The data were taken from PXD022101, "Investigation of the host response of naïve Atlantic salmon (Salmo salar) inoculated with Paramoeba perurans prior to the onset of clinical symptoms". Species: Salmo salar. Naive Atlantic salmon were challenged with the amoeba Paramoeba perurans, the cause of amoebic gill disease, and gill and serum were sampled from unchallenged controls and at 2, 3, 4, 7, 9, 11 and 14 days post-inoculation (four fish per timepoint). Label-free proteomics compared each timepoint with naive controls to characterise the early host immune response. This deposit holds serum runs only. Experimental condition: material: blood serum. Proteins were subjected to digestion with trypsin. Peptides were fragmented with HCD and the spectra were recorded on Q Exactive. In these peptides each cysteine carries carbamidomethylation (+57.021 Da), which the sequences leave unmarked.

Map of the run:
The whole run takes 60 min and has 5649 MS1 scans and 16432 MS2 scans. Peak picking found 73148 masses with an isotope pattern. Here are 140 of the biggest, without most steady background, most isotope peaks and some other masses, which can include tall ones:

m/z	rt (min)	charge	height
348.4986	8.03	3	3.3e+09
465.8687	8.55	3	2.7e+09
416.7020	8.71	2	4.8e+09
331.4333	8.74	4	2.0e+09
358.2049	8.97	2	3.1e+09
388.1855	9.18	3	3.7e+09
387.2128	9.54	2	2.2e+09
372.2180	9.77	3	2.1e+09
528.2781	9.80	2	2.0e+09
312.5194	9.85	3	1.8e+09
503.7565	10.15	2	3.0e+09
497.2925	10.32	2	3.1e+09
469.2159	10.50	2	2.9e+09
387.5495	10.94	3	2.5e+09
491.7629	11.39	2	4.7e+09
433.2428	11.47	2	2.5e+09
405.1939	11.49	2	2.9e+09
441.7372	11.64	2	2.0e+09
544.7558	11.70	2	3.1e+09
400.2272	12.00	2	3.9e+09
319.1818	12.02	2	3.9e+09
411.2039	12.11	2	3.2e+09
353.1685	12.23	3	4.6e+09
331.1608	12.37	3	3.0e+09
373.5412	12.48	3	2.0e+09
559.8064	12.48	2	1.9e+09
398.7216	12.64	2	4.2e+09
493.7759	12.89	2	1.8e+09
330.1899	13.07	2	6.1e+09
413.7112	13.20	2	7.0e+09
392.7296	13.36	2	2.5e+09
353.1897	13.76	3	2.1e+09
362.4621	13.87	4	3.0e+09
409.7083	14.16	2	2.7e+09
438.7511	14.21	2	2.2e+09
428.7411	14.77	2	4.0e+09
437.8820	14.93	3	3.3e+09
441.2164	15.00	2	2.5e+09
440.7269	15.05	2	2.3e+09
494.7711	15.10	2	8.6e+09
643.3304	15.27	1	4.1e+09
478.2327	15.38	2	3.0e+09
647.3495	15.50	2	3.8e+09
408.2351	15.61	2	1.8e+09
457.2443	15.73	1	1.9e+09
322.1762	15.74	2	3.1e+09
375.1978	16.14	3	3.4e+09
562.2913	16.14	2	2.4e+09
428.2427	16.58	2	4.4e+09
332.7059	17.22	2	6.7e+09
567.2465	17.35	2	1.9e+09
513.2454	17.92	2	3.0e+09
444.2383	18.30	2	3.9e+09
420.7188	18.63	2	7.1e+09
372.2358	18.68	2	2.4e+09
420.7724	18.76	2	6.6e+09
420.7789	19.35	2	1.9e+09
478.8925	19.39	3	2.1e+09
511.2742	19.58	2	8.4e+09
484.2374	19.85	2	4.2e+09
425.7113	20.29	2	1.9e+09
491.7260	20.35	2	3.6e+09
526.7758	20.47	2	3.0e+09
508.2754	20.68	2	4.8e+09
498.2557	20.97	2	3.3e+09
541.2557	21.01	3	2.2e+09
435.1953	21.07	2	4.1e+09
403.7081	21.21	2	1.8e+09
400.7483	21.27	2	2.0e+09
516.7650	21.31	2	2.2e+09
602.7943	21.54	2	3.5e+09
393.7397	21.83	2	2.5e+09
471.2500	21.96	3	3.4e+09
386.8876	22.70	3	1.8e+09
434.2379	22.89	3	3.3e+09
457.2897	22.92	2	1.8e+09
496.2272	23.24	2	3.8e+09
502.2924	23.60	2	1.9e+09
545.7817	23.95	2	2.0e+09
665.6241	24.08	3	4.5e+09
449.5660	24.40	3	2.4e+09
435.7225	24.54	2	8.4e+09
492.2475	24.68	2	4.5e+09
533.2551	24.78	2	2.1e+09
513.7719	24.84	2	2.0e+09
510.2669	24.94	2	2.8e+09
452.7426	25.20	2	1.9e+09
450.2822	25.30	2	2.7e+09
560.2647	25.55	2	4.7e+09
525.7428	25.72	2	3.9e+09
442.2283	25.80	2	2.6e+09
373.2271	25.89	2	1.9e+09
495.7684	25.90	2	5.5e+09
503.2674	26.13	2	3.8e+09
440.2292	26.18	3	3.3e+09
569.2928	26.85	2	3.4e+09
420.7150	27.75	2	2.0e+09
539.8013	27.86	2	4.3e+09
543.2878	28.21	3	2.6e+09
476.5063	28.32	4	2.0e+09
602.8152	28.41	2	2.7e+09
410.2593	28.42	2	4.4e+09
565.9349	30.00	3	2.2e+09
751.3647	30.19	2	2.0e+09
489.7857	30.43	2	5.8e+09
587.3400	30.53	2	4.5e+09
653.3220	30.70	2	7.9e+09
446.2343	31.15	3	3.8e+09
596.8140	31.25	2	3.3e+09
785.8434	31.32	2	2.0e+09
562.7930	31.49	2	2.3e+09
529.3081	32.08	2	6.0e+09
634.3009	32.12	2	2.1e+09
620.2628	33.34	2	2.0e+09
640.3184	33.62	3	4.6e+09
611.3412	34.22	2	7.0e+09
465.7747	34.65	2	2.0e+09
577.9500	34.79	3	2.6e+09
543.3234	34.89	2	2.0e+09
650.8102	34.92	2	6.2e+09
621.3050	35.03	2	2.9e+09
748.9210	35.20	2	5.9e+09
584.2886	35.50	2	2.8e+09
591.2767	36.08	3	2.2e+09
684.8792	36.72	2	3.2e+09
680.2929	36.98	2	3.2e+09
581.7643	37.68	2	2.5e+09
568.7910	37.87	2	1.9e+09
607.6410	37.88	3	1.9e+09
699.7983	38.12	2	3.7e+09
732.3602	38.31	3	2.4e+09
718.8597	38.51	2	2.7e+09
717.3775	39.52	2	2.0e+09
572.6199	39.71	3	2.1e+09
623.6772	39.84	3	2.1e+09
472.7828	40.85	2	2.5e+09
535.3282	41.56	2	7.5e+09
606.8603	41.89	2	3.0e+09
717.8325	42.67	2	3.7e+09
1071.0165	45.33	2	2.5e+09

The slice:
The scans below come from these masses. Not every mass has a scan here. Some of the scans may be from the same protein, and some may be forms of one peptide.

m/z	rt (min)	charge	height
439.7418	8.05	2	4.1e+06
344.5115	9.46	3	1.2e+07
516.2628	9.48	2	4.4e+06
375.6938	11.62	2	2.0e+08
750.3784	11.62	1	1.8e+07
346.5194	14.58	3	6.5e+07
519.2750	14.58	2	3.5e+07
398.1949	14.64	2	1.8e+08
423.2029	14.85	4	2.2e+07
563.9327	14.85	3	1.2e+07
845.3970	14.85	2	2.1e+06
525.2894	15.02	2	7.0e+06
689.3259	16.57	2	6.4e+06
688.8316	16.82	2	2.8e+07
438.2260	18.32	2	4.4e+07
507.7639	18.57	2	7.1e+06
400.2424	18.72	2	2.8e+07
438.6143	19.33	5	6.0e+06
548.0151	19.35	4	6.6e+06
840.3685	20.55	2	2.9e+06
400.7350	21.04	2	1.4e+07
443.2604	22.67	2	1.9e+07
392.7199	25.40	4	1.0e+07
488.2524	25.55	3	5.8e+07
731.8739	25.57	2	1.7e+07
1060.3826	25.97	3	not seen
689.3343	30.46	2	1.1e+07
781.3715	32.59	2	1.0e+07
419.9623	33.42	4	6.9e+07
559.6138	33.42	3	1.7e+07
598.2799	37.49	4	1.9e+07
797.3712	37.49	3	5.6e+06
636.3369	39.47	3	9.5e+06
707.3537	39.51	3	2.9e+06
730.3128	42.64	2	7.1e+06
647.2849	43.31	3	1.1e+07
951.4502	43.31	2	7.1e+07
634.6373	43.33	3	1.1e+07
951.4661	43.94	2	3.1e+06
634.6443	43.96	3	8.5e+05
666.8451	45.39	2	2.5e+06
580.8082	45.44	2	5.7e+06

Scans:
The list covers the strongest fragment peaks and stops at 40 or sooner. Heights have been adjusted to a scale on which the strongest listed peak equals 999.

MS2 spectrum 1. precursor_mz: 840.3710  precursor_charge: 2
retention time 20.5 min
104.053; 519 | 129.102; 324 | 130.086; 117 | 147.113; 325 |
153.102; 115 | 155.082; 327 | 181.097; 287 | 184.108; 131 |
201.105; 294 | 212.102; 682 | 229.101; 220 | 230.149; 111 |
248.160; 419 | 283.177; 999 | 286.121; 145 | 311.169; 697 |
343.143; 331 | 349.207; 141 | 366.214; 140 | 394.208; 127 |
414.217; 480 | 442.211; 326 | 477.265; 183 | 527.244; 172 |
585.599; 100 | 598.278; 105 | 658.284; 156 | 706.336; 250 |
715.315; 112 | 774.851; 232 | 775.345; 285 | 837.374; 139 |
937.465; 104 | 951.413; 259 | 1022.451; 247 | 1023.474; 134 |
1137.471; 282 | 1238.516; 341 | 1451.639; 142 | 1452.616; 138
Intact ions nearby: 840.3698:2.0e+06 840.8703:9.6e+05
Proposed sequence: MPGGVTDANMNDQTTK
Match probability: 0.99
From: Cystatin (CYT, B5X6A6)
What each peak is: 104.053 is Imm-M | 129.102 is y1-H2O | 130.086 is y1-NH3 | 147.113 is y1 | 155.082 is int PG | 201.105 is a2 | 212.102 is int PGG | 229.101 is b2 | 230.149 is y2-H2O | 248.160 is y2 | 286.121 is b3 | 311.169 is int PGGV | 343.143 is b4 | 349.207 is y3 | 414.217 is a5 | 442.211 is b5 | 477.265 is y4 | 527.244 is int PGGVTD | 658.284 is b7 | 706.336 is y6 | 774.851 is y15++ | 837.374 is y7 | 951.413 is y8 | 1022.451 is y9 | 1137.471 is y10 | 1238.516 is y11 | 1451.639 is y14

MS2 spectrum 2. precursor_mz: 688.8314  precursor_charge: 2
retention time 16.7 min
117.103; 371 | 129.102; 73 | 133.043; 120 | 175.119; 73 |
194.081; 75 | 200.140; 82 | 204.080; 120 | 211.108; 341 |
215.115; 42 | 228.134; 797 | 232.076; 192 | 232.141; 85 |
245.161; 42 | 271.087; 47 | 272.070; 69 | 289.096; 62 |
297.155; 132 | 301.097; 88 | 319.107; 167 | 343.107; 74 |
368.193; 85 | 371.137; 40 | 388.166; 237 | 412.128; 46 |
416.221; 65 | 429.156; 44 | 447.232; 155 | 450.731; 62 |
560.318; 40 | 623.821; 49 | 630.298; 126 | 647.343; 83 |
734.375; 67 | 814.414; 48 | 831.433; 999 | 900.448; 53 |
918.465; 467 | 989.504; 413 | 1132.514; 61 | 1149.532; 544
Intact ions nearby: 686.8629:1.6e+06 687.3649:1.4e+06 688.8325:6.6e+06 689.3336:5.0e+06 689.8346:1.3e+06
Proposed sequence: VQCASPSSITNGR
Match probability: 0.99
From: complement subcomponent C1r (c1r, A0ABM3DC40)
What each peak is: 133.043 is Imm-C(cam) | 175.119 is y1 | 200.140 is a2 | 204.080 is int CA-CO | 211.108 is b2-NH3 | 215.115 is y2-NH3 | 228.134 is b2 | 232.076 is int CA | 232.141 is y2 | 289.096 is int QC | 301.097 is int CAS-H2O | 319.107 is int CAS | 371.137 is b3-NH3 | 388.166 is b3 | 416.221 is y8++ | 447.232 is y4 | 450.731 is y9-H2O++ | 560.318 is y5 | 630.298 is y12-H2O++ | 647.343 is y6 | 734.375 is y7 | 814.414 is y8-NH3 | 831.433 is y8 | 900.448 is y9-H2O | 918.465 is y9 | 989.504 is y10 | 1132.514 is y11-NH3 | 1149.532 is y11

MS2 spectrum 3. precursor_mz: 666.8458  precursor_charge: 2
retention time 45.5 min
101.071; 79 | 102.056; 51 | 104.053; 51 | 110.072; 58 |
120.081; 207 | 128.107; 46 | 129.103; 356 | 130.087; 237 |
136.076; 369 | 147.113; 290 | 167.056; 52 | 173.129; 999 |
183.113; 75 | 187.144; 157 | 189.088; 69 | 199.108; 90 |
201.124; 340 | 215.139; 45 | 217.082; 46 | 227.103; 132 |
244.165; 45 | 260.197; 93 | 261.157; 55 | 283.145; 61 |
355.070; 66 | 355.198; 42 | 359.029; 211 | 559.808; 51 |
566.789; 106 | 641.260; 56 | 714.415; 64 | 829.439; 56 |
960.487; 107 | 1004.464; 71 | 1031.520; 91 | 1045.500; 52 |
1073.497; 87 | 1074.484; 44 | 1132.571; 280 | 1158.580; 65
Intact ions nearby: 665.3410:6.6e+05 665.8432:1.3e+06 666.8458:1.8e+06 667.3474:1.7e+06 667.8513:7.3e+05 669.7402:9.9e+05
Proposed sequence: TVTAMDVVYALK, carrying a sodium ion in place of a proton (+21.982 Da) at an undetermined site
Match probability: 0.90
From: Histone H3-like (LOC123725508, A0ABM3CL76)
What each peak is: 104.053 is Imm-M | 129.103 is y1-H2O | 130.087 is y1-NH3 | 136.076 is Imm-Y | 147.113 is y1 | 173.129 is a2 | 183.113 is b2-H2O | 201.124 is b2 | 260.197 is y2 | 355.198 is b4-H2O | 566.789 is y10++ | 641.260 is b6 | 829.439 is y7 | 960.487 is y8 | 1031.520 is y9 | 1045.500 is a10 | 1073.497 is b10 | 1132.571 is y10

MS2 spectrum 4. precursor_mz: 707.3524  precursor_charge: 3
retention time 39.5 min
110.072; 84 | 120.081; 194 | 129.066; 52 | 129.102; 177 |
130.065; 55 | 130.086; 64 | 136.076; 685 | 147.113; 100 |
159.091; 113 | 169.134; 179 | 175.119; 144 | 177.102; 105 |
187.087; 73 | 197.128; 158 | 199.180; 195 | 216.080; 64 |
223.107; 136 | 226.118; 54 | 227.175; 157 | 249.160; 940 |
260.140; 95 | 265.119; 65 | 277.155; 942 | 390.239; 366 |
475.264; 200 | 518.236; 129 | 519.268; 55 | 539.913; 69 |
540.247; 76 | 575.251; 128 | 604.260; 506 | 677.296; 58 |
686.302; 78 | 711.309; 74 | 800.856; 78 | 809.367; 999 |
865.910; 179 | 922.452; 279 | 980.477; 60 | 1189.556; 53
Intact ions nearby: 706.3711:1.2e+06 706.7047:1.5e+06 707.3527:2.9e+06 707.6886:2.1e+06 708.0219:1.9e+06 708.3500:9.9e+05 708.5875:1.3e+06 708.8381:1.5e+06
Proposed sequence: YILLPVVDGDECRDSVNR
Match probability: 0.90
From: a variant or close relative of complement subcomponent C1r (c1r, A0ABM3DC40)
What each peak is: 136.076 is Imm-Y | 169.134 is int PV-CO | 175.119 is y1 | 197.128 is int PV | 199.180 is int IL-CO | 227.175 is int IL | 249.160 is a2 | 277.155 is b2 | 390.239 is b3 | 475.264 is y4 | 518.236 is y8++ | 604.260 is y10++ | 711.309 is y12++ | 800.856 is y14-NH3++ | 809.367 is y14++ | 865.910 is y15++ | 922.452 is y16++

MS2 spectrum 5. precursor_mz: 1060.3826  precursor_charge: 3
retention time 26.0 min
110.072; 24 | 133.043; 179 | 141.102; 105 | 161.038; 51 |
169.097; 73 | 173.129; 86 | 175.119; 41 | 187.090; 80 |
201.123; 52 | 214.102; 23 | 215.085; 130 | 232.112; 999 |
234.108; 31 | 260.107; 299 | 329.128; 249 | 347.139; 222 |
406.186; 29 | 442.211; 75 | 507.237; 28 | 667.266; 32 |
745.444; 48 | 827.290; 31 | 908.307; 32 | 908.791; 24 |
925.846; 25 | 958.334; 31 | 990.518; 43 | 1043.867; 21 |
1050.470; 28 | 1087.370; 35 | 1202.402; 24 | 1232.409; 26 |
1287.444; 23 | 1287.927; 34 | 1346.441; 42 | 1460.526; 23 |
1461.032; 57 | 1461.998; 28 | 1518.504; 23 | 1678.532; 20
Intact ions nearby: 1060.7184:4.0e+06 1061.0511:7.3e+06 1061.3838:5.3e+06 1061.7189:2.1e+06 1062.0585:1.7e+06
Proposed sequence: CVSLEQTCDGVDHCGDGSDEMCCTACR
Match probability: 0.99
From: LOW QUALITY PROTEIN: complement factor I (cfi, A0ABM3EF61)
What each peak is: 110.072 is Imm-H | 133.043 is a1 | 173.129 is int SL-CO | 175.119 is y1 | 201.123 is int SL | 232.112 is a2 | 260.107 is b2 | 329.128 is b3-H2O | 347.139 is b3 | 406.186 is y3 | 442.211 is b4-H2O | 507.237 is y4 | 667.266 is y5 | 827.290 is y6 | 908.307 is y15++ | 958.334 is y7 | 1043.867 is y18++ | 1087.370 is y8 | 1202.402 is y9 | 1287.444 is y22-NH3++ | 1346.441 is y11 | 1460.526 is y25++ | 1461.032 is y25++ M+1 | 1518.504 is y13 | 1678.532 is y14

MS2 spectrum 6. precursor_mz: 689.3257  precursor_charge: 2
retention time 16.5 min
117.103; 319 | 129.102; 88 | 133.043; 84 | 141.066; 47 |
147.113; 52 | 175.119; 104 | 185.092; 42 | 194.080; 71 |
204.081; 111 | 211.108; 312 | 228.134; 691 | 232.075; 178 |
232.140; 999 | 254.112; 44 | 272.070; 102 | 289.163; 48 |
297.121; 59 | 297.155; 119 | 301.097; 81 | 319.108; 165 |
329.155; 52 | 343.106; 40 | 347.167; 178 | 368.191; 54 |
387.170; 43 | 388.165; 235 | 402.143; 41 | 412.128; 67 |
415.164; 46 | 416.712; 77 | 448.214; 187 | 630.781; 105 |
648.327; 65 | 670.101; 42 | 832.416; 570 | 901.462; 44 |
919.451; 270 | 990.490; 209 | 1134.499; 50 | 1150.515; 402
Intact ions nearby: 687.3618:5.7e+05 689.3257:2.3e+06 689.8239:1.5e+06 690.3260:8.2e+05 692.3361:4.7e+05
Relative to scan 2, this peptide measures about 0.99 Da heavier. Recurring here: scan 2's b2, b3, y1 and y2. Shifted by that mass, divided by the ion's charge: that scan's y4 to 448.214, y6 to 648.327, y8 to 832.416, y8++ to 416.712, y9 to 919.451.
Proposed sequence: VQCASPSSITN[+0.9840]GR
Match probability: 0.99
From: complement subcomponent C1r (c1r, A0ABM3DC40)
What each peak is: 133.043 is Imm-C(cam) | 175.119 is y1 | 185.092 is int SP | 204.081 is int CA-CO | 211.108 is b2-NH3 | 228.134 is b2 | 232.075 is int CA | 232.140 is y2 | 301.097 is int CAS-H2O | 319.108 is int CAS | 329.155 is y3-H2O | 347.167 is y3 | 388.165 is b3 | 416.712 is y8++ | 448.214 is y4 | 630.781 is y12-H2O++ | 648.327 is y6 | 832.416 is y8 | 919.451 is y9 | 990.490 is y10 | 1150.515 is y11

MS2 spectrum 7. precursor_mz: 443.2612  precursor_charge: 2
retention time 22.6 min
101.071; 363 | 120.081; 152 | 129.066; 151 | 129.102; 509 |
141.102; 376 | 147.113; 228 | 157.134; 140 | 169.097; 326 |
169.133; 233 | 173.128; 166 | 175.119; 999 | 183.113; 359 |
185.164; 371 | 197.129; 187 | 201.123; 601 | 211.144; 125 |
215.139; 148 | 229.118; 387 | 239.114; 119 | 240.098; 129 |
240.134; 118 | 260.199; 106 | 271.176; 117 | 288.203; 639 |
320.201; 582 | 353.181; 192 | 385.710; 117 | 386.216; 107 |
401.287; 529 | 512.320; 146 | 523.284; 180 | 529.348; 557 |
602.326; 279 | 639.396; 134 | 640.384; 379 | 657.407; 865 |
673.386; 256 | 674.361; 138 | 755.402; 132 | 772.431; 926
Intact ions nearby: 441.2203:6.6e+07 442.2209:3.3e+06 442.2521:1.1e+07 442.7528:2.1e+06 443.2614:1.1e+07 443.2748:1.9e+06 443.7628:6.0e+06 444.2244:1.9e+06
Proposed sequence: LDQQLLR
Match probability: 0.99
From: Apolipoprotein M (LOC106589901, A0A1S3Q781)
What each peak is: 101.071 is Imm-Q | 175.119 is y1 | 201.123 is a2 | 229.118 is b2 | 271.176 is y2-NH3 | 288.203 is y2 | 401.287 is y3 | 512.320 is y4-NH3 | 529.348 is y4 | 640.384 is y5-NH3 | 657.407 is y5 | 755.402 is y6-NH3 | 772.431 is y6

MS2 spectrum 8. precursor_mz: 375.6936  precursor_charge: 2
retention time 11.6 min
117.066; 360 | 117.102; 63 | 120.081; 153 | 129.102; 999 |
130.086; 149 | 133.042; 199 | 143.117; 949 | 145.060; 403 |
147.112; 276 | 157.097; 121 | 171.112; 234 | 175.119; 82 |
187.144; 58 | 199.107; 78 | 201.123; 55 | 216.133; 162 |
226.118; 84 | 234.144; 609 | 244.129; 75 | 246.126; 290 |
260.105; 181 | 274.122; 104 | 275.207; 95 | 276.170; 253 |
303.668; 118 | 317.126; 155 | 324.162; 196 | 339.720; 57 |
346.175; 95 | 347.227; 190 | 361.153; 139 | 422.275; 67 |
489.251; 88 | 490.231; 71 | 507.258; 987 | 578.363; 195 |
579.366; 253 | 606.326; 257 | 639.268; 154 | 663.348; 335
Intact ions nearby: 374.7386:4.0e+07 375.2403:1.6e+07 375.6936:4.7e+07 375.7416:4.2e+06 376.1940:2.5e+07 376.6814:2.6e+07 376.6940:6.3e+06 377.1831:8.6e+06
Proposed sequence: SGVCLSK
Match probability: 0.99
From: LOW QUALITY PROTEIN: complement factor I (cfi, A0ABM3EF61)
What each peak is: 117.066 is a2 | 129.102 is y1-H2O | 130.086 is y1-NH3 | 133.042 is Imm-C(cam) | 145.060 is b2 | 147.112 is y1 | 157.097 is int GV | 201.123 is int LS | 216.133 is a3 | 226.118 is b3-H2O | 234.144 is y2 | 244.129 is b3 | 246.126 is int CL-CO | 260.105 is int VC | 274.122 is int CL | 303.668 is y5++ | 317.126 is int GVC | 347.227 is y3 | 361.153 is int CLS | 489.251 is y4-H2O | 490.231 is y4-NH3 | 507.258 is y4 | 606.326 is y5 | 663.348 is y6

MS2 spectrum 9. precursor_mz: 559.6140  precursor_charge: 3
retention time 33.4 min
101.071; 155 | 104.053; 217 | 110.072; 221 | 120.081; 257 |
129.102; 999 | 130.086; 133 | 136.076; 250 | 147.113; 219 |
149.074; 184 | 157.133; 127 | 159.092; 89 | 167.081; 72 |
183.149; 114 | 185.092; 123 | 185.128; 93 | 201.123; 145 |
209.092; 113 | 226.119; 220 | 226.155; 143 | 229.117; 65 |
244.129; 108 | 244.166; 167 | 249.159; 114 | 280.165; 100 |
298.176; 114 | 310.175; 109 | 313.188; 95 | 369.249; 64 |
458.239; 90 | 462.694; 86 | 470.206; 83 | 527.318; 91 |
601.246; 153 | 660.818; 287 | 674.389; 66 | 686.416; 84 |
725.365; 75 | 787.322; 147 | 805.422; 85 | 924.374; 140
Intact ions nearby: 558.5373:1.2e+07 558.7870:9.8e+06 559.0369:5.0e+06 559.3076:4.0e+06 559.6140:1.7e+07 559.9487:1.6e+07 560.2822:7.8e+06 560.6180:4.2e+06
Proposed sequence: IDKPSLVHWMCYK
Match probability: 0.99
From: Phosphatidylcholine-sterol acyltransferase (lcat, A0A1S3KMB6)
What each peak is: 104.053 is Imm-M | 110.072 is Imm-H | 129.102 is y1-H2O | 130.086 is y1-NH3 | 136.076 is Imm-Y | 147.113 is y1 | 159.092 is Imm-W | 201.123 is a2 | 229.117 is b2 | 280.165 is int PSL-H2O | 298.176 is int PSL | 310.175 is y2 | 313.188 is int KPS | 462.694 is y6++ | 470.206 is y3 | 601.246 is y4 | 660.818 is y10++ | 787.322 is y5 | 924.374 is y6

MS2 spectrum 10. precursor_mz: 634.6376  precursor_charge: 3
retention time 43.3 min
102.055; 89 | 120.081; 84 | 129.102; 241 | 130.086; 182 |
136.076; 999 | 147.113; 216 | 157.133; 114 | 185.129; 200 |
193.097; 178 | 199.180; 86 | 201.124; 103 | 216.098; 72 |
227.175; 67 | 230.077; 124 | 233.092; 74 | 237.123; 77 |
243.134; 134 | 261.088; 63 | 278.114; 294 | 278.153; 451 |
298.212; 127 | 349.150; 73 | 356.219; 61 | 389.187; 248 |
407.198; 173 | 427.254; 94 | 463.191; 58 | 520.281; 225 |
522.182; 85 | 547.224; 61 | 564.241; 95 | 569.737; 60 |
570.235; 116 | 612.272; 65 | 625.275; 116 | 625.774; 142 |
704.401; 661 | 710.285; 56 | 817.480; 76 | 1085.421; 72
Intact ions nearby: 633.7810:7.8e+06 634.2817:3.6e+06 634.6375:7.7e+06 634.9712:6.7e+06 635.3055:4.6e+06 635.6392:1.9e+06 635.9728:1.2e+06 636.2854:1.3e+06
Proposed sequence: YNANTYENDIALIEMK
Match probability: 0.99
From: LOW QUALITY PROTEIN: complement factor I (cfi, A0ABM3EF61)
What each peak is: 102.055 is Imm-E | 129.102 is y1-H2O | 130.086 is y1-NH3 | 136.076 is Imm-Y | 147.113 is y1 | 157.133 is int IA-CO | 185.129 is int IA | 199.180 is int LI-CO | 216.098 is int NT | 227.175 is int LI | 230.077 is int ND | 243.134 is int IE | 261.088 is b2-NH3 | 278.114 is b2 | 278.153 is y2 | 298.212 is int IAL | 349.150 is b3 | 356.219 is int LIE | 389.187 is y3-H2O | 407.198 is y3 | 427.254 is int ALIE | 463.191 is b4 | 520.281 is y4 | 522.182 is int YEND | 564.241 is b5 | 704.401 is y6 | 710.285 is b6-NH3 | 817.480 is y7 | 1085.421 is b9

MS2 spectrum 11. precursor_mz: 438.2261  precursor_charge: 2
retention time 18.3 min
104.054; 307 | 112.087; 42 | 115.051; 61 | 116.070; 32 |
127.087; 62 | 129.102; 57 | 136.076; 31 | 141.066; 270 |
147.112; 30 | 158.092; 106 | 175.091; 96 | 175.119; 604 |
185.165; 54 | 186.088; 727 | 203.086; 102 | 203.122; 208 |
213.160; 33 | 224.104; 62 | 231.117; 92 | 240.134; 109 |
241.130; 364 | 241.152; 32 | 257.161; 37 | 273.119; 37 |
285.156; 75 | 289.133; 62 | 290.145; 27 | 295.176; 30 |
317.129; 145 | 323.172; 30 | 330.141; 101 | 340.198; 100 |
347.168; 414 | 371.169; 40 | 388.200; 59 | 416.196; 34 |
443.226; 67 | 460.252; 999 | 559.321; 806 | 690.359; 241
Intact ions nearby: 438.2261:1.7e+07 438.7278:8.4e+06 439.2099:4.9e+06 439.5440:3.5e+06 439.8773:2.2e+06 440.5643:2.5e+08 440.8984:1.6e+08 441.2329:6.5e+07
Proposed sequence: GGAMVIGDR
Match probability: 0.90
From: complement subcomponent C1r (c1r, A0ABM3DC40)
What each peak is: 104.054 is Imm-M | 112.087 is Imm-R-NH3 | 115.051 is b2 | 158.092 is a3 | 175.091 is int AM-CO | 175.119 is y1 | 185.165 is int VI-CO | 186.088 is b3 | 203.086 is int AM | 203.122 is int MV-CO | 213.160 is int VI | 231.117 is int MV | 273.119 is y2-NH3 | 289.133 is a4 | 290.145 is y2 | 317.129 is b4 | 330.141 is y3-NH3 | 347.168 is y3 | 388.200 is a5 | 416.196 is b5 | 443.226 is y4-NH3 | 460.252 is y4 | 559.321 is y5 | 690.359 is y6

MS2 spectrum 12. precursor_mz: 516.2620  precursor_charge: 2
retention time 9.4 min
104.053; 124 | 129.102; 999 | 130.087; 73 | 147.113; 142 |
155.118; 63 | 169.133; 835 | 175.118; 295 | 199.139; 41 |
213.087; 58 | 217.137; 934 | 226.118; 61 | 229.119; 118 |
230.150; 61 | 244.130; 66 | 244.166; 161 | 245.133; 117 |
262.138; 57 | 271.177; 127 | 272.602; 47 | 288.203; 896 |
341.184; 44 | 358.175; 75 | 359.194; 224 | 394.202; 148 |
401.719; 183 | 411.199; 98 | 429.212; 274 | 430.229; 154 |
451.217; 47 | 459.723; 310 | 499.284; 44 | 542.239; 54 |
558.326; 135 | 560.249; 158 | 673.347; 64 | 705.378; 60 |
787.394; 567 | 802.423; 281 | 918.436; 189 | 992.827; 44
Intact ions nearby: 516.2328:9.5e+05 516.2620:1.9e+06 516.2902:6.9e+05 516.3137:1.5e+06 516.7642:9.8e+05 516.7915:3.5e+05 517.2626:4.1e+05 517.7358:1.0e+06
Proposed sequence: IMGGDKAPDK
Match probability: 0.99
From: complement subcomponent C1r (c1r, A0ABM3DC40)
What each peak is: 104.053 is Imm-M | 129.102 is y1-H2O | 130.087 is y1-NH3 | 147.113 is y1 | 217.137 is a2 | 244.130 is y2-H2O | 245.133 is b2 | 262.138 is y2 | 341.184 is y3-H2O | 358.175 is int GGDK | 359.194 is y3 | 394.202 is y8++ | 430.229 is y4 | 459.723 is y9++ | 558.326 is y5 | 787.394 is y8 | 918.436 is y9

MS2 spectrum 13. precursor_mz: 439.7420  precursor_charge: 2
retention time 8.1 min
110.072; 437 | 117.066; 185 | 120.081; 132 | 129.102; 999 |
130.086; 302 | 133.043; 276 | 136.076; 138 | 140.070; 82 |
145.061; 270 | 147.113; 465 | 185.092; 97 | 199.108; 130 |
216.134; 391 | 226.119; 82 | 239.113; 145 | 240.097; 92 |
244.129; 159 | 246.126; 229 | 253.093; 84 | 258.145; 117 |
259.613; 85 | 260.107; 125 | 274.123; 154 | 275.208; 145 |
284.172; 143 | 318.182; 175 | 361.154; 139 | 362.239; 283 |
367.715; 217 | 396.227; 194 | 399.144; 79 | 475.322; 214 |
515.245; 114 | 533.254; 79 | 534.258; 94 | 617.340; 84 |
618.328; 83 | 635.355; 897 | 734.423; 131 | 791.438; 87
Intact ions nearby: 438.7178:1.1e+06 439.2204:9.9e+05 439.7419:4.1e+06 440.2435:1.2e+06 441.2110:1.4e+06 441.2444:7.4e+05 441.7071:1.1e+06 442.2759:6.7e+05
Against scan 8, this peptide measures about 128.10 Da heavier. The peaks in common include scan 8's b2, b3 and y1. Moved by the same mass, divided by the ion's charge: that scan's y2 to 362.239 (y3 here), y3 to 475.322 (y4 here), y4 to 635.355 (y5 here), y5 to 734.423 (y6 here), y5++ to 367.715 (y6++ here).
Proposed sequence: SGVCLSKK
Match probability: 0.99
From: LOW QUALITY PROTEIN: complement factor I (cfi, A0ABM3EF61)
What each peak is: 117.066 is a2 | 129.102 is y1-H2O | 130.086 is y1-NH3 | 133.043 is Imm-C(cam) | 145.061 is b2 | 147.113 is y1 | 216.134 is a3 | 226.119 is b3-H2O | 244.129 is b3 | 246.126 is int CL-CO | 260.107 is int VC | 274.123 is int CL | 275.208 is y2 | 318.182 is y5++ | 361.154 is int CLS | 362.239 is y3 | 367.715 is y6++ | 396.227 is y7++ | 475.322 is y4 | 617.340 is y5-H2O | 618.328 is y5-NH3 | 635.355 is y5 | 734.423 is y6 | 791.438 is y7

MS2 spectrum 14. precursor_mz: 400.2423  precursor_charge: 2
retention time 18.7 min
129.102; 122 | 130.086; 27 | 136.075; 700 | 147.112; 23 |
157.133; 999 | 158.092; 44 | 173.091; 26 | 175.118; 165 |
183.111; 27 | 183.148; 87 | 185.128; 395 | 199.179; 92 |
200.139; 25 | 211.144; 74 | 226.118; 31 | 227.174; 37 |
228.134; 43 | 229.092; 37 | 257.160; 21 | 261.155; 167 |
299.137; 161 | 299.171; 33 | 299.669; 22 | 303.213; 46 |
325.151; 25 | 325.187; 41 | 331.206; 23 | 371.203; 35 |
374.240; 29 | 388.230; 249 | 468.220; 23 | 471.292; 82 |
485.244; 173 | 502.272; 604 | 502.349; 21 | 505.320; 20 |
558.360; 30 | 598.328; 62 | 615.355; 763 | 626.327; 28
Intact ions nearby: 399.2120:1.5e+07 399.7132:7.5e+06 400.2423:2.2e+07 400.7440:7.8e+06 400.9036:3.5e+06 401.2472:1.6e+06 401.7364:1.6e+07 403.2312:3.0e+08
Proposed sequence: ALLNGGVR
Match probability: 0.99
From: complement subcomponent C1r (c1r, A0ABM3DC40)
What each peak is: 157.133 is a2 | 158.092 is y1-NH3 | 175.118 is y1 | 185.128 is b2 | 199.179 is int LL-CO | 200.139 is int LN-CO | 227.174 is int LL | 228.134 is int LN | 229.092 is int NGG | 257.160 is y2-NH3 | 299.669 is y6-NH3++ | 331.206 is y3 | 371.203 is y4-NH3 | 388.230 is y4 | 485.244 is y5-NH3 | 502.272 is y5 | 598.328 is y6-NH3 | 615.355 is y6

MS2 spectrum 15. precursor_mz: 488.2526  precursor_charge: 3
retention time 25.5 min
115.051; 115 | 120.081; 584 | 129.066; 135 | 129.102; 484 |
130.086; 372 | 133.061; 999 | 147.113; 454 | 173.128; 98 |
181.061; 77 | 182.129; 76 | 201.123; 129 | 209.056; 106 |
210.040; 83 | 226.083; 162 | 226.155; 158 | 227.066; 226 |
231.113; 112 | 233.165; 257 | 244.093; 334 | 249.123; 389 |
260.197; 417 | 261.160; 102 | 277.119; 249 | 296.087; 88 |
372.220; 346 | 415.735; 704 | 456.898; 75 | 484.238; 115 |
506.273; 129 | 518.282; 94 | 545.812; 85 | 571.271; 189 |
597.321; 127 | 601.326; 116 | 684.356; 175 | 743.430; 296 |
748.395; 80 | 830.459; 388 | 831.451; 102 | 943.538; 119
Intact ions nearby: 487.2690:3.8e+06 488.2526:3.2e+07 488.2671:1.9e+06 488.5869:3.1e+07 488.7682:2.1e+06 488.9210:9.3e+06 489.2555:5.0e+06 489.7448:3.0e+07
Proposed sequence: DQEFISPKEEIK
Match probability: 0.99
From: LOW QUALITY PROTEIN: complement factor I (cfi, A0ABM3EF61)
What each peak is: 120.081 is Imm-F | 129.102 is y1-H2O | 130.086 is y1-NH3 | 147.113 is y1 | 173.128 is int IS-CO | 201.123 is int IS | 226.083 is b2-H2O | 226.155 is int PK | 227.066 is b2-NH3 | 233.165 is int FI-CO | 244.093 is b2 | 249.123 is int EF-CO | 260.197 is y2 | 261.160 is int FI | 277.119 is int EF | 372.220 is y6++ | 415.735 is y7++ | 484.238 is int PKEE | 518.282 is y4 | 545.812 is y9++ | 597.321 is int PKEEI | 601.326 is y10-H2O++ | 743.430 is y6 | 830.459 is y7 | 943.538 is y8

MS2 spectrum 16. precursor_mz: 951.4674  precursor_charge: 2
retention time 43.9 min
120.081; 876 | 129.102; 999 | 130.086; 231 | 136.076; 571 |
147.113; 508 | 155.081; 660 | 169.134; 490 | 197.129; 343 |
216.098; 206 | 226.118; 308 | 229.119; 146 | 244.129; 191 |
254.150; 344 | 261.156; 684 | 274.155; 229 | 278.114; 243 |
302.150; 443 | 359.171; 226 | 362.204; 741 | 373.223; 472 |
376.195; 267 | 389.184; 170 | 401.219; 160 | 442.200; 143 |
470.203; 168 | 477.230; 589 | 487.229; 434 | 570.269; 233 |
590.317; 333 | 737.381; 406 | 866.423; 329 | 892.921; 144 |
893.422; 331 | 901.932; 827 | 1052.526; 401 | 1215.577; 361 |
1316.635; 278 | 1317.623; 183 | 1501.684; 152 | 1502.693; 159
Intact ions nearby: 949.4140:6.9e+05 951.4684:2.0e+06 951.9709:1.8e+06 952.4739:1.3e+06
Proposed sequence: VPGFGQTYSVEFLDTNK
Match probability: 0.99
From: Phosphatidylcholine-sterol acyltransferase (lcat, A0A1S3KMB6)
What each peak is: 120.081 is Imm-F | 129.102 is y1-H2O | 130.086 is y1-NH3 | 136.076 is Imm-Y | 147.113 is y1 | 155.081 is int PG | 169.134 is a2 | 197.129 is b2 | 216.098 is int TN | 229.119 is int VE | 244.129 is y2-NH3 | 254.150 is b3 | 261.156 is y2 | 302.150 is int PGF | 359.171 is int PGFG | 362.204 is y3 | 373.223 is a4 | 401.219 is b4 | 477.230 is y4 | 487.229 is int PGFGQ | 590.317 is y5 | 737.381 is y6 | 866.423 is y7 | 892.921 is y16-H2O++ | 893.422 is y16-NH3++ | 901.932 is y16++ | 1052.526 is y9 | 1316.635 is y11

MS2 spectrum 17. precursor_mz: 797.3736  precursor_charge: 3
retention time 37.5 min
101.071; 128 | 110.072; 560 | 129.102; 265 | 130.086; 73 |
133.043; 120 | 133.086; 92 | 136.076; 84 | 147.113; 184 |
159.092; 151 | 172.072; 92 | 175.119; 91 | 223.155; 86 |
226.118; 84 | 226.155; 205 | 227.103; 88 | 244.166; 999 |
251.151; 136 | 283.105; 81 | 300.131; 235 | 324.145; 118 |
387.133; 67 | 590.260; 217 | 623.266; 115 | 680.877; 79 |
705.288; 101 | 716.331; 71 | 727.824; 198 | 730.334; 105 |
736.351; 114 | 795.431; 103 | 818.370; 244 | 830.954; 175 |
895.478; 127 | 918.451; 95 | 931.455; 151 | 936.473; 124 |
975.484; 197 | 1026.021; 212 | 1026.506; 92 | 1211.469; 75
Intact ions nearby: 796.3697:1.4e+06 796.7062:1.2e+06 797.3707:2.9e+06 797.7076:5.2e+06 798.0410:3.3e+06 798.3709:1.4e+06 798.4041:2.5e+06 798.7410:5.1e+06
Proposed sequence: NGQWHLSLPECHIIDCGEPK
Match probability: 0.99
From: complement subcomponent C1r (c1r, A0ABM3DC40)
What each peak is: 101.071 is Imm-Q | 110.072 is Imm-H | 129.102 is y1-H2O | 130.086 is y1-NH3 | 133.043 is Imm-C(cam) | 147.113 is y1 | 159.092 is Imm-W | 172.072 is b2 | 223.155 is int HL-CO | 226.155 is y2-H2O | 227.103 is int PE | 244.166 is y2 | 251.151 is int HL | 283.105 is b3-NH3 | 300.131 is b3 | 324.145 is int WH | 387.133 is int PEC | 590.260 is y5 | 623.266 is b5 | 705.288 is y6 | 727.824 is y12++ | 730.334 is b12++ | 736.351 is b6 | 818.370 is y7 | 918.451 is b8-H2O | 931.455 is y8 | 936.473 is b8

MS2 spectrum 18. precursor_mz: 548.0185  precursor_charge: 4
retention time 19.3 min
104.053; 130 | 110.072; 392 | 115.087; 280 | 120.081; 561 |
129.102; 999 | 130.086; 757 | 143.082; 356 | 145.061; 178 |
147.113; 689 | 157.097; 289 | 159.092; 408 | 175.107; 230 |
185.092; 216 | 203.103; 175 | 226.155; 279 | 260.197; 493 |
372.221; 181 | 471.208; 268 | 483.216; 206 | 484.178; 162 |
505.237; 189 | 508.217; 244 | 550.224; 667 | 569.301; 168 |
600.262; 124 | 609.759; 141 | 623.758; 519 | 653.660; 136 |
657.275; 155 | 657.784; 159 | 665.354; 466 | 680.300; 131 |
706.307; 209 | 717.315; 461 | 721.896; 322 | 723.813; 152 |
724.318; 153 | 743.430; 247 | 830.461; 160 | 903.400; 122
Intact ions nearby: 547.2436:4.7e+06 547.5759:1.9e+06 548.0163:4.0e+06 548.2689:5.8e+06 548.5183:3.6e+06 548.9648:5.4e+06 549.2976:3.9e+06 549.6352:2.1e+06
Compared with scan 15, the neutral mass is about 726.31 Da heavier. The peaks in common include scan 15's y1, y2, y6, y6++ and y7.
Proposed sequence: SGSHDSRDQEFISPKEEIK
Match probability: 0.90
From: LOW QUALITY PROTEIN: complement factor I (cfi, A0ABM3EF61)
What each peak is: 110.072 is Imm-H | 120.081 is Imm-F | 129.102 is y1-H2O | 130.086 is y1-NH3 | 145.061 is b2 | 147.113 is y1 | 157.097 is int SP-CO | 185.092 is int SP | 226.155 is int PK | 260.197 is y2 | 372.221 is y6++ | 484.178 is b5 | 550.224 is b10++ | 569.301 is y14+++ | 623.758 is b11++ | 665.354 is y11-H2O++ | 680.300 is b12++ | 723.813 is b13++ | 724.318 is b13++ M+1 | 743.430 is y6 | 830.461 is y7
Likely also present: AASPDGTHWPDSENR [z=3] - 143.082 is b2 | 505.237 is y4 | 600.262 is b7 | 717.315 is y6 | 903.400 is y7

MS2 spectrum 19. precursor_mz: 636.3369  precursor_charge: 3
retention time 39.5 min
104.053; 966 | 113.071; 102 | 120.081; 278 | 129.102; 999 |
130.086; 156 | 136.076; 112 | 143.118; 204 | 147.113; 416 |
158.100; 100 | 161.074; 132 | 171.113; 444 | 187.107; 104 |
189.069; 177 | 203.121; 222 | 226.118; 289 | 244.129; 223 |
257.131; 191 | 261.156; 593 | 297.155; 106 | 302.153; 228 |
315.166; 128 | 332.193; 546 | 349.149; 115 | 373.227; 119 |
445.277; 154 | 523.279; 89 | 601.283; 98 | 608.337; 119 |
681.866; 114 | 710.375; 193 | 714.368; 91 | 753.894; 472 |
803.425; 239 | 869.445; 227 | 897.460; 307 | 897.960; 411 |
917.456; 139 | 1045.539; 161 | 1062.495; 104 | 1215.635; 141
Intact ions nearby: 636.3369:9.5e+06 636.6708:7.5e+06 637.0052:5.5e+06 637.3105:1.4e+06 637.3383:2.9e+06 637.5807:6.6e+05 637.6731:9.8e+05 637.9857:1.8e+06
Proposed sequence: IGMVSGFGIKEDDIIANK
Match probability: 0.99
From: complement subcomponent C1r (c1r, A0ABM3DC40)
What each peak is: 104.053 is Imm-M | 120.081 is Imm-F | 129.102 is y1-H2O | 130.086 is y1-NH3 | 143.118 is a2 | 147.113 is y1 | 161.074 is int GM-CO | 171.113 is b2 | 187.107 is int VS | 189.069 is int GM | 244.129 is y2-NH3 | 261.156 is y2 | 302.153 is b3 | 315.166 is y3-NH3 | 332.193 is y3 | 349.149 is int SGFG | 445.277 is y4 | 523.279 is y9++ | 608.337 is y11++ | 681.866 is y12++ | 710.375 is y13++ | 753.894 is y14++ | 803.425 is y15++ | 897.460 is y17++ | 897.960 is y17++ M+1 | 917.456 is y8 | 1045.539 is y9

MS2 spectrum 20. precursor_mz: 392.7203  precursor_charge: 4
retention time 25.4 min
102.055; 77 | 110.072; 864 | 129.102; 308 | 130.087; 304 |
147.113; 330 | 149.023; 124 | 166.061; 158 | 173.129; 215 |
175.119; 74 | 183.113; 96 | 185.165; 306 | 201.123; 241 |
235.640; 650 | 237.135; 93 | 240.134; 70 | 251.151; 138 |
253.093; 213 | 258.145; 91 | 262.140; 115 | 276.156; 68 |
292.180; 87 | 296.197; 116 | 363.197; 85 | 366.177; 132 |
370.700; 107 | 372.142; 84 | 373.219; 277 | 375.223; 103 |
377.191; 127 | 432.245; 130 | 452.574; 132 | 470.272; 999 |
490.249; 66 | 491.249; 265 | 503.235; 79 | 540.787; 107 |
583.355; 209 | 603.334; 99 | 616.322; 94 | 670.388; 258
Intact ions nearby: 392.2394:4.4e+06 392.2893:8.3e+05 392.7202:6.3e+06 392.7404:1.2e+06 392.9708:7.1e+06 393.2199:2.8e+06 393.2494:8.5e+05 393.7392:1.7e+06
Proposed sequence: LVHDHLLHLDVEK
Match probability: 0.99
From: Transferrin receptor protein 1 (tfr1a, A0A1S3QWQ7)
What each peak is: 102.055 is Imm-E | 110.072 is Imm-H | 129.102 is y1-H2O | 130.087 is y1-NH3 | 147.113 is y1 | 185.165 is a2 | 258.145 is y2-H2O | 276.156 is y2 | 366.177 is int DHL | 370.700 is y6++ | 375.223 is y3 | 452.574 is y11+++ | 490.249 is y4 | 503.235 is int HDHL | 603.334 is y5
Likely also present: LSLPPTR [z=2] - 175.119 is y1 | 201.123 is b2 | 373.219 is y3 | 470.272 is y4 | 583.355 is y5 | 670.388 is y6

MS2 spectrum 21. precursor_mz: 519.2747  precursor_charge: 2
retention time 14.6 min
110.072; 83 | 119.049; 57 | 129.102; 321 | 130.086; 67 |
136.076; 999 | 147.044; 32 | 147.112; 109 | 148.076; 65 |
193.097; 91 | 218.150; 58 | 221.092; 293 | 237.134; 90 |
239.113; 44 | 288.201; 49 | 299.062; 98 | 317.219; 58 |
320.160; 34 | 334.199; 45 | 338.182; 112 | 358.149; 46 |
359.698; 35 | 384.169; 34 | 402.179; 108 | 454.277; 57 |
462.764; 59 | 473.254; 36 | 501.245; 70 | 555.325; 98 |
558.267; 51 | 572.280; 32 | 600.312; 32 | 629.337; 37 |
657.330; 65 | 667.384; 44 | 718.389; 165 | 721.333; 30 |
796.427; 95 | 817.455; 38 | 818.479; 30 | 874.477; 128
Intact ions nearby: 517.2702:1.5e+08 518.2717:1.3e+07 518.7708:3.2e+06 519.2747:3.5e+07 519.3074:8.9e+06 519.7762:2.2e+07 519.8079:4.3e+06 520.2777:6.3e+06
Proposed sequence: YGVYTHVAK
Match probability: 0.99
From: complement subcomponent C1r (c1r, A0ABM3DC40)
What each peak is: 110.072 is Imm-H | 129.102 is y1-H2O | 130.086 is y1-NH3 | 136.076 is Imm-Y | 147.112 is y1 | 193.097 is a2 | 218.150 is y2 | 221.092 is b2 | 237.134 is int HV | 239.113 is int TH | 317.219 is y3 | 320.160 is b3 | 338.182 is int THV | 359.698 is y6++ | 384.169 is int YTH-H2O | 402.179 is int YTH | 454.277 is y4 | 501.245 is int VYTH | 555.325 is y5 | 718.389 is y6 | 721.333 is b6 | 817.455 is y7 | 874.477 is y8

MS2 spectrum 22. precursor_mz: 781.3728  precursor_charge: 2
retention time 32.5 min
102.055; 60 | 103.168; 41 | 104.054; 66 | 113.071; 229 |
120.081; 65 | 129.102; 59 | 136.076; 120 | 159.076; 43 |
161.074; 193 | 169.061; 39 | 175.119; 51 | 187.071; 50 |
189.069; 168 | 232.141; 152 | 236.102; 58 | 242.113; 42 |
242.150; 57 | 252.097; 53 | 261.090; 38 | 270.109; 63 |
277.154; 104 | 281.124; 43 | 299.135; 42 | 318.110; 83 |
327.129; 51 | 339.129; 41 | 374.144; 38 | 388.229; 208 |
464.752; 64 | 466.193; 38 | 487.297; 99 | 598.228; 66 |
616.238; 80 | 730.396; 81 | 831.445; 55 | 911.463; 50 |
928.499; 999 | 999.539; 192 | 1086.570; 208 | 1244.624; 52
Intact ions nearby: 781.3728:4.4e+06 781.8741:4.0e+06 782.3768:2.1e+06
Proposed sequence: GMEGTSAPTGWVGVGR
Match probability: 0.99
From: Transferrin receptor protein 1 (tfr1a, A0A1S3QWQ7)
What each peak is: 102.055 is Imm-E | 104.054 is Imm-M | 159.076 is int GT | 161.074 is a2 | 169.061 is int EG-H2O | 175.119 is y1 | 187.071 is int EG | 189.069 is b2 | 232.141 is y2 | 261.090 is int ME | 318.110 is b3 | 388.229 is y4 | 464.752 is y9++ | 487.297 is y5 | 616.238 is b7-H2O | 730.396 is y7 | 831.445 is y8 | 911.463 is y9-NH3 | 928.499 is y9 | 999.539 is y10 | 1086.570 is y11 | 1244.624 is y13

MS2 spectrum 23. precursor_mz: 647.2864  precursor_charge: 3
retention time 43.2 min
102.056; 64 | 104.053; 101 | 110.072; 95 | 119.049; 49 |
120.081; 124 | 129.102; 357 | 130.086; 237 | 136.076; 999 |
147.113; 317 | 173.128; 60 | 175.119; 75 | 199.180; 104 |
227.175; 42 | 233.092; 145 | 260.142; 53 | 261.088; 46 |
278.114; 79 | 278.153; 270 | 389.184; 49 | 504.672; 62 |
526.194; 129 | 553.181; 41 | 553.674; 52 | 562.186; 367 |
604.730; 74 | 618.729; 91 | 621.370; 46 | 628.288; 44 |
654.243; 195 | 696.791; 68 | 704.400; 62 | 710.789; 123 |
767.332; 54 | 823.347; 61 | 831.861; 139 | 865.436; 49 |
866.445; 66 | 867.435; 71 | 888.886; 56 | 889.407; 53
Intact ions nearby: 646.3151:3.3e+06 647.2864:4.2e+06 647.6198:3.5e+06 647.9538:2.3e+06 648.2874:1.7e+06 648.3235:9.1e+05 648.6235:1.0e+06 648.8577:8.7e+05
Proposed sequence: YNANTYENDIALIEMK with a calcium ion in place of two protons (+37.947 Da) (unlocalised)
Match probability: 0.40
Runners-up: something else (confidence 0.60)
From: LOW QUALITY PROTEIN: complement factor I (cfi, A0ABM3EF61), if the peptide is right
What each peak is: 102.056 is Imm-E | 104.053 is Imm-M | 129.102 is y1-H2O | 130.086 is y1-NH3 | 136.076 is Imm-Y | 147.113 is y1 | 199.180 is int LI-CO | 227.175 is int LI | 260.142 is y2-H2O | 261.088 is b2-NH3 | 278.114 is b2 | 278.153 is y2 | 389.184 is y3-H2O | 704.400 is y6 | 823.347 is y14-NH3++ | 831.861 is y14++ | 888.886 is y15++

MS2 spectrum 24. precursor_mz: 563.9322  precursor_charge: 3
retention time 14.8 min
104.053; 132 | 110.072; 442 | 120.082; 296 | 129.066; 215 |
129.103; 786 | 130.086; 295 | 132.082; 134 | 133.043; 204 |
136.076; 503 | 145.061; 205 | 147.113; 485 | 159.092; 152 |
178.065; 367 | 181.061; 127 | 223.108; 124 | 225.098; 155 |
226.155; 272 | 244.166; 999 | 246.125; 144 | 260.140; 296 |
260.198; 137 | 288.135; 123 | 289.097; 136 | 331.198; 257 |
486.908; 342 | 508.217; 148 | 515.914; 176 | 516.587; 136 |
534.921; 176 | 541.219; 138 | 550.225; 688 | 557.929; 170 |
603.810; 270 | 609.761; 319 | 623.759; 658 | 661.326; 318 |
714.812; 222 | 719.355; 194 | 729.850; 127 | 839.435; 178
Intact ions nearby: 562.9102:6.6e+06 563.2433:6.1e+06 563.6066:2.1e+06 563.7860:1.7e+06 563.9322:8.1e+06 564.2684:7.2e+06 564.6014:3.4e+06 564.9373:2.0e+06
Against scan 18, this peptide measures about 499.27 Da lighter. Shared peaks include scan 18's b2, b10++, b11++ and y1. Moved by the same mass: scan 18's y6 to 244.166 (y2 here), y7 to 331.198 (y3 here).
Proposed sequence: SGSHDSRDQEFISPK
Match probability: 0.99
From: LOW QUALITY PROTEIN: complement factor I (cfi, A0ABM3EF61)
What each peak is: 110.072 is Imm-H | 120.082 is Imm-F | 129.103 is y1-H2O | 130.086 is y1-NH3 | 145.061 is b2 | 147.113 is y1 | 225.098 is int SH | 226.155 is y2-H2O | 244.166 is y2 | 331.198 is y3 | 486.908 is y12+++ | 515.914 is y13+++ | 534.921 is y14+++ | 541.219 is b10-H2O++ | 550.225 is b10++ | 557.929 is precursor-H2O+++ | 603.810 is y10++ | 623.759 is b11++ | 661.326 is y11++ | 714.812 is b13-H2O++ | 729.850 is y12++

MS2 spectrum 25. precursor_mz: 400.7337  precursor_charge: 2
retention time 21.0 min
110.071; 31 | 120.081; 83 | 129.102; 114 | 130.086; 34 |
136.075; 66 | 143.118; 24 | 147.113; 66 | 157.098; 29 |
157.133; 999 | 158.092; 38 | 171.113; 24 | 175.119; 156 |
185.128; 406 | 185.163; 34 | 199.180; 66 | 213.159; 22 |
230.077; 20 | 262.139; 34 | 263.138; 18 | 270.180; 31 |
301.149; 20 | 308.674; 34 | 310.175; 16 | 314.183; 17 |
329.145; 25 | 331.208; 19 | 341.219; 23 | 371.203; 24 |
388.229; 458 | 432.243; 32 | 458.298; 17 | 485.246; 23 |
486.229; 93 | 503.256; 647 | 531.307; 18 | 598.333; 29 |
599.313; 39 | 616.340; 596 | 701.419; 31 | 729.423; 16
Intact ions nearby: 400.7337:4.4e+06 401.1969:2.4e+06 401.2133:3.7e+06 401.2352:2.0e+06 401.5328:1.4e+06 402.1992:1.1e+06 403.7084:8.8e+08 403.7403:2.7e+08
Compared with scan 14, this peptide measures about 0.98 Da heavier. Shared peaks include scan 14's b2, y1, y3 and y4. Moved by the same mass: scan 14's y5 to 503.256, y6 to 616.340.
Proposed sequence: ALLN[+0.9840]GGVR
Match probability: 0.99
From: complement subcomponent C1r (c1r, A0ABM3DC40)
What each peak is: 129.102 is int GV-CO | 157.098 is int GV | 157.133 is a2 | 158.092 is y1-NH3 | 175.119 is y1 | 185.128 is b2 | 230.077 is int N[+0.9840]GG | 308.674 is y6++ | 314.183 is y3-NH3 | 329.145 is int N[+0.9840]GGV | 331.208 is y3 | 371.203 is y4-NH3 | 388.229 is y4 | 486.229 is y5-NH3 | 503.256 is y5 | 599.313 is y6-NH3 | 616.340 is y6 | 729.423 is y7

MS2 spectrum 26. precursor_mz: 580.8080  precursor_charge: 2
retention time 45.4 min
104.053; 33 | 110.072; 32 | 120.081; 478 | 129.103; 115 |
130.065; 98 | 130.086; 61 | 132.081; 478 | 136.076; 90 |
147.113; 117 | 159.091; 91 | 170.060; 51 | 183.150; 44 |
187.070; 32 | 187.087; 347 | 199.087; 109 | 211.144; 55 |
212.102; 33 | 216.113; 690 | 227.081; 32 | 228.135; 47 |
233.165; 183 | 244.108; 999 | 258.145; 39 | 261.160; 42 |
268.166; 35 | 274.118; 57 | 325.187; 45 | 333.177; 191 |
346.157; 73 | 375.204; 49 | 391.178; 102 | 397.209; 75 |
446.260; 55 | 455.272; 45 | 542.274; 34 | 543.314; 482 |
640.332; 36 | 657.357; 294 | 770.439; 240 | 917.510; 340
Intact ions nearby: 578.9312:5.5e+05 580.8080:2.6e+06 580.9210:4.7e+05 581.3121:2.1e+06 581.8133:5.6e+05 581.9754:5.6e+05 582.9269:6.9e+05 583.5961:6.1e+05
Proposed sequence: GWFINPLGEK
Match probability: 0.98
From: Anion exchange protein (LOC100380859, A0ABM3EJV8)
What each peak is: 120.081 is Imm-F | 129.103 is y1-H2O | 130.086 is y1-NH3 | 147.113 is y1 | 159.091 is Imm-W | 183.150 is int PL-CO | 187.070 is int GE | 211.144 is int PL | 212.102 is int NP | 216.113 is a2 | 228.135 is int IN | 233.165 is int FI-CO | 244.108 is b2 | 258.145 is y2-H2O | 261.160 is int FI | 268.166 is int PLG | 325.187 is int INP | 333.177 is y3 | 375.204 is int FIN | 391.178 is b3 | 397.209 is int PLGE | 446.260 is y4 | 543.314 is y5 | 640.332 is y6-NH3 | 657.357 is y6 | 770.439 is y7 | 917.510 is y8

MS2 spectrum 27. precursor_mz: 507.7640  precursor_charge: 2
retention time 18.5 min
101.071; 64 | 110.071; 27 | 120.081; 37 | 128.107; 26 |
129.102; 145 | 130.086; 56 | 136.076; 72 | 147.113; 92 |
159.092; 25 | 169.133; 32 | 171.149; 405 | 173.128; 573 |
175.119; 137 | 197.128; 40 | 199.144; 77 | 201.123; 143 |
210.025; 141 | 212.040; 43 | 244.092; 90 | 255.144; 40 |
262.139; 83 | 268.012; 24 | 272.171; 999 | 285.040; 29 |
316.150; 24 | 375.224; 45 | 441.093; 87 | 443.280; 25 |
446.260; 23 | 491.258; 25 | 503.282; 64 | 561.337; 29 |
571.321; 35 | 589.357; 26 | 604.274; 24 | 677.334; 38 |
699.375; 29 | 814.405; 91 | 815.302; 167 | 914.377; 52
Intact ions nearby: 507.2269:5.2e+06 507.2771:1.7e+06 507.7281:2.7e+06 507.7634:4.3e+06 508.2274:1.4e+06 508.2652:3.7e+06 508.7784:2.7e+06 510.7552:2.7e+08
Proposed sequence: TVDQLADPR
Match probability: 0.99
From: Interleukin 1 receptor accessory protein (il-1racp, Q70YG5)
What each peak is: 101.071 is Imm-Q | 173.128 is a2 | 175.119 is y1 | 201.123 is b2 | 244.092 is int DQ | 255.144 is y2-NH3 | 272.171 is y2 | 316.150 is b3 | 571.321 is y5 | 699.375 is y6 | 814.405 is y7

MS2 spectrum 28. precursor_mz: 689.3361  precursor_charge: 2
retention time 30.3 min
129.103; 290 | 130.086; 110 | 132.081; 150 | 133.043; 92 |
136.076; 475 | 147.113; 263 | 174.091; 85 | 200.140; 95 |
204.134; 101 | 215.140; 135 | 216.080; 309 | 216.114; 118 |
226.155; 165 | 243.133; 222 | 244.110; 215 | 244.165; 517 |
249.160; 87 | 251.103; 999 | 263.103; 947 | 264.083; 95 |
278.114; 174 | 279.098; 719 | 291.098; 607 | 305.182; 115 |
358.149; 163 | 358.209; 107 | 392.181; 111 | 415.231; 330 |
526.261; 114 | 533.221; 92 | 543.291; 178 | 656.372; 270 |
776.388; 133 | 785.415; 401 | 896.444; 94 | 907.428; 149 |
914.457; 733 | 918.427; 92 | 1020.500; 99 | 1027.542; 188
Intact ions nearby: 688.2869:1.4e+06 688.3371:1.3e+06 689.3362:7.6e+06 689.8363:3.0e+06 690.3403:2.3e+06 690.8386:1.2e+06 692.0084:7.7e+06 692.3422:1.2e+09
Proposed sequence: GWNLMNQGSSGVK
Match probability: 0.90
From: Vitamin K-dependent protein S (pros1, A0ABM3D9X1)
What each peak is: 129.103 is y1-H2O | 130.086 is y1-NH3 | 147.113 is y1 | 216.114 is a2 | 244.110 is b2 | 358.149 is b3 | 776.388 is y8 | 907.428 is y9 | 1020.500 is y10

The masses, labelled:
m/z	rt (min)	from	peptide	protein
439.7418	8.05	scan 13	SGVCLSKK	cfi
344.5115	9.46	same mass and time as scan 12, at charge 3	IMGGDKAPDK	c1r
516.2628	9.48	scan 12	IMGGDKAPDK	c1r
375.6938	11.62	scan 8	SGVCLSK	cfi
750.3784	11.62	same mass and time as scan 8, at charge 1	SGVCLSK	cfi
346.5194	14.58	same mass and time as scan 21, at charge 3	YGVYTHVAK	c1r
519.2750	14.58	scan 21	YGVYTHVAK	c1r
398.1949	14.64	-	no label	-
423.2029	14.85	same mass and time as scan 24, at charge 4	SGSHDSRDQEFISPK	cfi
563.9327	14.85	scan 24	SGSHDSRDQEFISPK	cfi
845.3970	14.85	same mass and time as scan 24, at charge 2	SGSHDSRDQEFISPK	cfi
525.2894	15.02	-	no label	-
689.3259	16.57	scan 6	VQCASPSSITN[+0.9840]GR	c1r
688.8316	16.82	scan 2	VQCASPSSITNGR	c1r
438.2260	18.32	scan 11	GGAMVIGDR	c1r
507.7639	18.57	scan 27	TVDQLADPR	il-1racp
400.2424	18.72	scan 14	ALLNGGVR	c1r
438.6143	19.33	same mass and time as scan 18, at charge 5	SGSHDSRDQEFISPKEEIK	cfi
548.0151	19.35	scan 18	SGSHDSRDQEFISPKEEIK	cfi
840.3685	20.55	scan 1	MPGGVTDANMNDQTTK	CYT
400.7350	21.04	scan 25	ALLN[+0.9840]GGVR	c1r
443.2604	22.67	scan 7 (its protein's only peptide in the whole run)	LDQQLLR	Apolipoprotein M (A0A1S3Q781) (rests on one peptide)
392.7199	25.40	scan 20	LVHDHLLHLDVEK	tfr1a
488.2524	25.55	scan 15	DQEFISPKEEIK	cfi
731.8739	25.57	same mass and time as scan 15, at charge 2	DQEFISPKEEIK	cfi
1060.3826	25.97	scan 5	CVSLEQTCDGVDHCGDGSDEMCCTACR	cfi
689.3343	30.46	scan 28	GWNLMNQGSSGVK	pros1
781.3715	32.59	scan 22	GMEGTSAPTGWVGVGR	tfr1a
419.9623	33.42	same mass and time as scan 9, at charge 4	IDKPSLVHWMCYK	lcat
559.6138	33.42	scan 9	IDKPSLVHWMCYK	lcat
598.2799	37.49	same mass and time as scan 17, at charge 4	NGQWHLSLPECHIIDCGEPK	c1r
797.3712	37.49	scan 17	NGQWHLSLPECHIIDCGEPK	c1r
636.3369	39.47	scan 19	IGMVSGFGIKEDDIIANK	c1r
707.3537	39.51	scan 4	YILLPVVDGDECRDSVNR	a variant or close relative of c1r
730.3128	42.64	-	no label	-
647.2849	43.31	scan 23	YNANTYENDIALIEMK, carrying a calcium ion in place of two protons (+37.947 Da) at an undetermined site (only a guess)	cfi, if the peptide is right
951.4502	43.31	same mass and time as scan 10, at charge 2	YNANTYENDIALIEMK	cfi
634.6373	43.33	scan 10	YNANTYENDIALIEMK	cfi
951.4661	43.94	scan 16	VPGFGQTYSVEFLDTNK	lcat
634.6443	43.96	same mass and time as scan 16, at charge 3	VPGFGQTYSVEFLDTNK	lcat
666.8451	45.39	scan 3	TVTAMDVVYALK plus a sodium ion in place of a proton (+21.982 Da), site not determined	Histone H3-like (A0ABM3CL76)
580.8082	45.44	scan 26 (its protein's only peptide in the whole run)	GWFINPLGEK	Anion exchange protein (A0ABM3EJV8) (rests on one peptide)

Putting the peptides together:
- Scans 2, 4, 6, 11, 12, 14, 17, 19, 21 and 25: 8 peptides of complement subcomponent C1r (c1r, A0ABM3DC40) or of its close relatives.
- Scans 5, 8, 10, 13, 15, 18 and 24: 7 peptides of LOW QUALITY PROTEIN: complement factor I (cfi, A0ABM3EF61). These scans cover residues 323-349, 358-365, 391-409 and 524-539 of its 687 residues. Scan 23 may belong here too.
- Scans 9 and 16: 2 peptides of Phosphatidylcholine-sterol acyltransferase (lcat, A0A1S3KMB6). These scans cover residues 63-75 and 123-139 of its 456 residues.
- Scans 20 and 22: 2 peptides of Transferrin receptor protein 1 (tfr1a, A0A1S3QWQ7). These scans cover residues 348-363 and 605-617 of its 771 residues.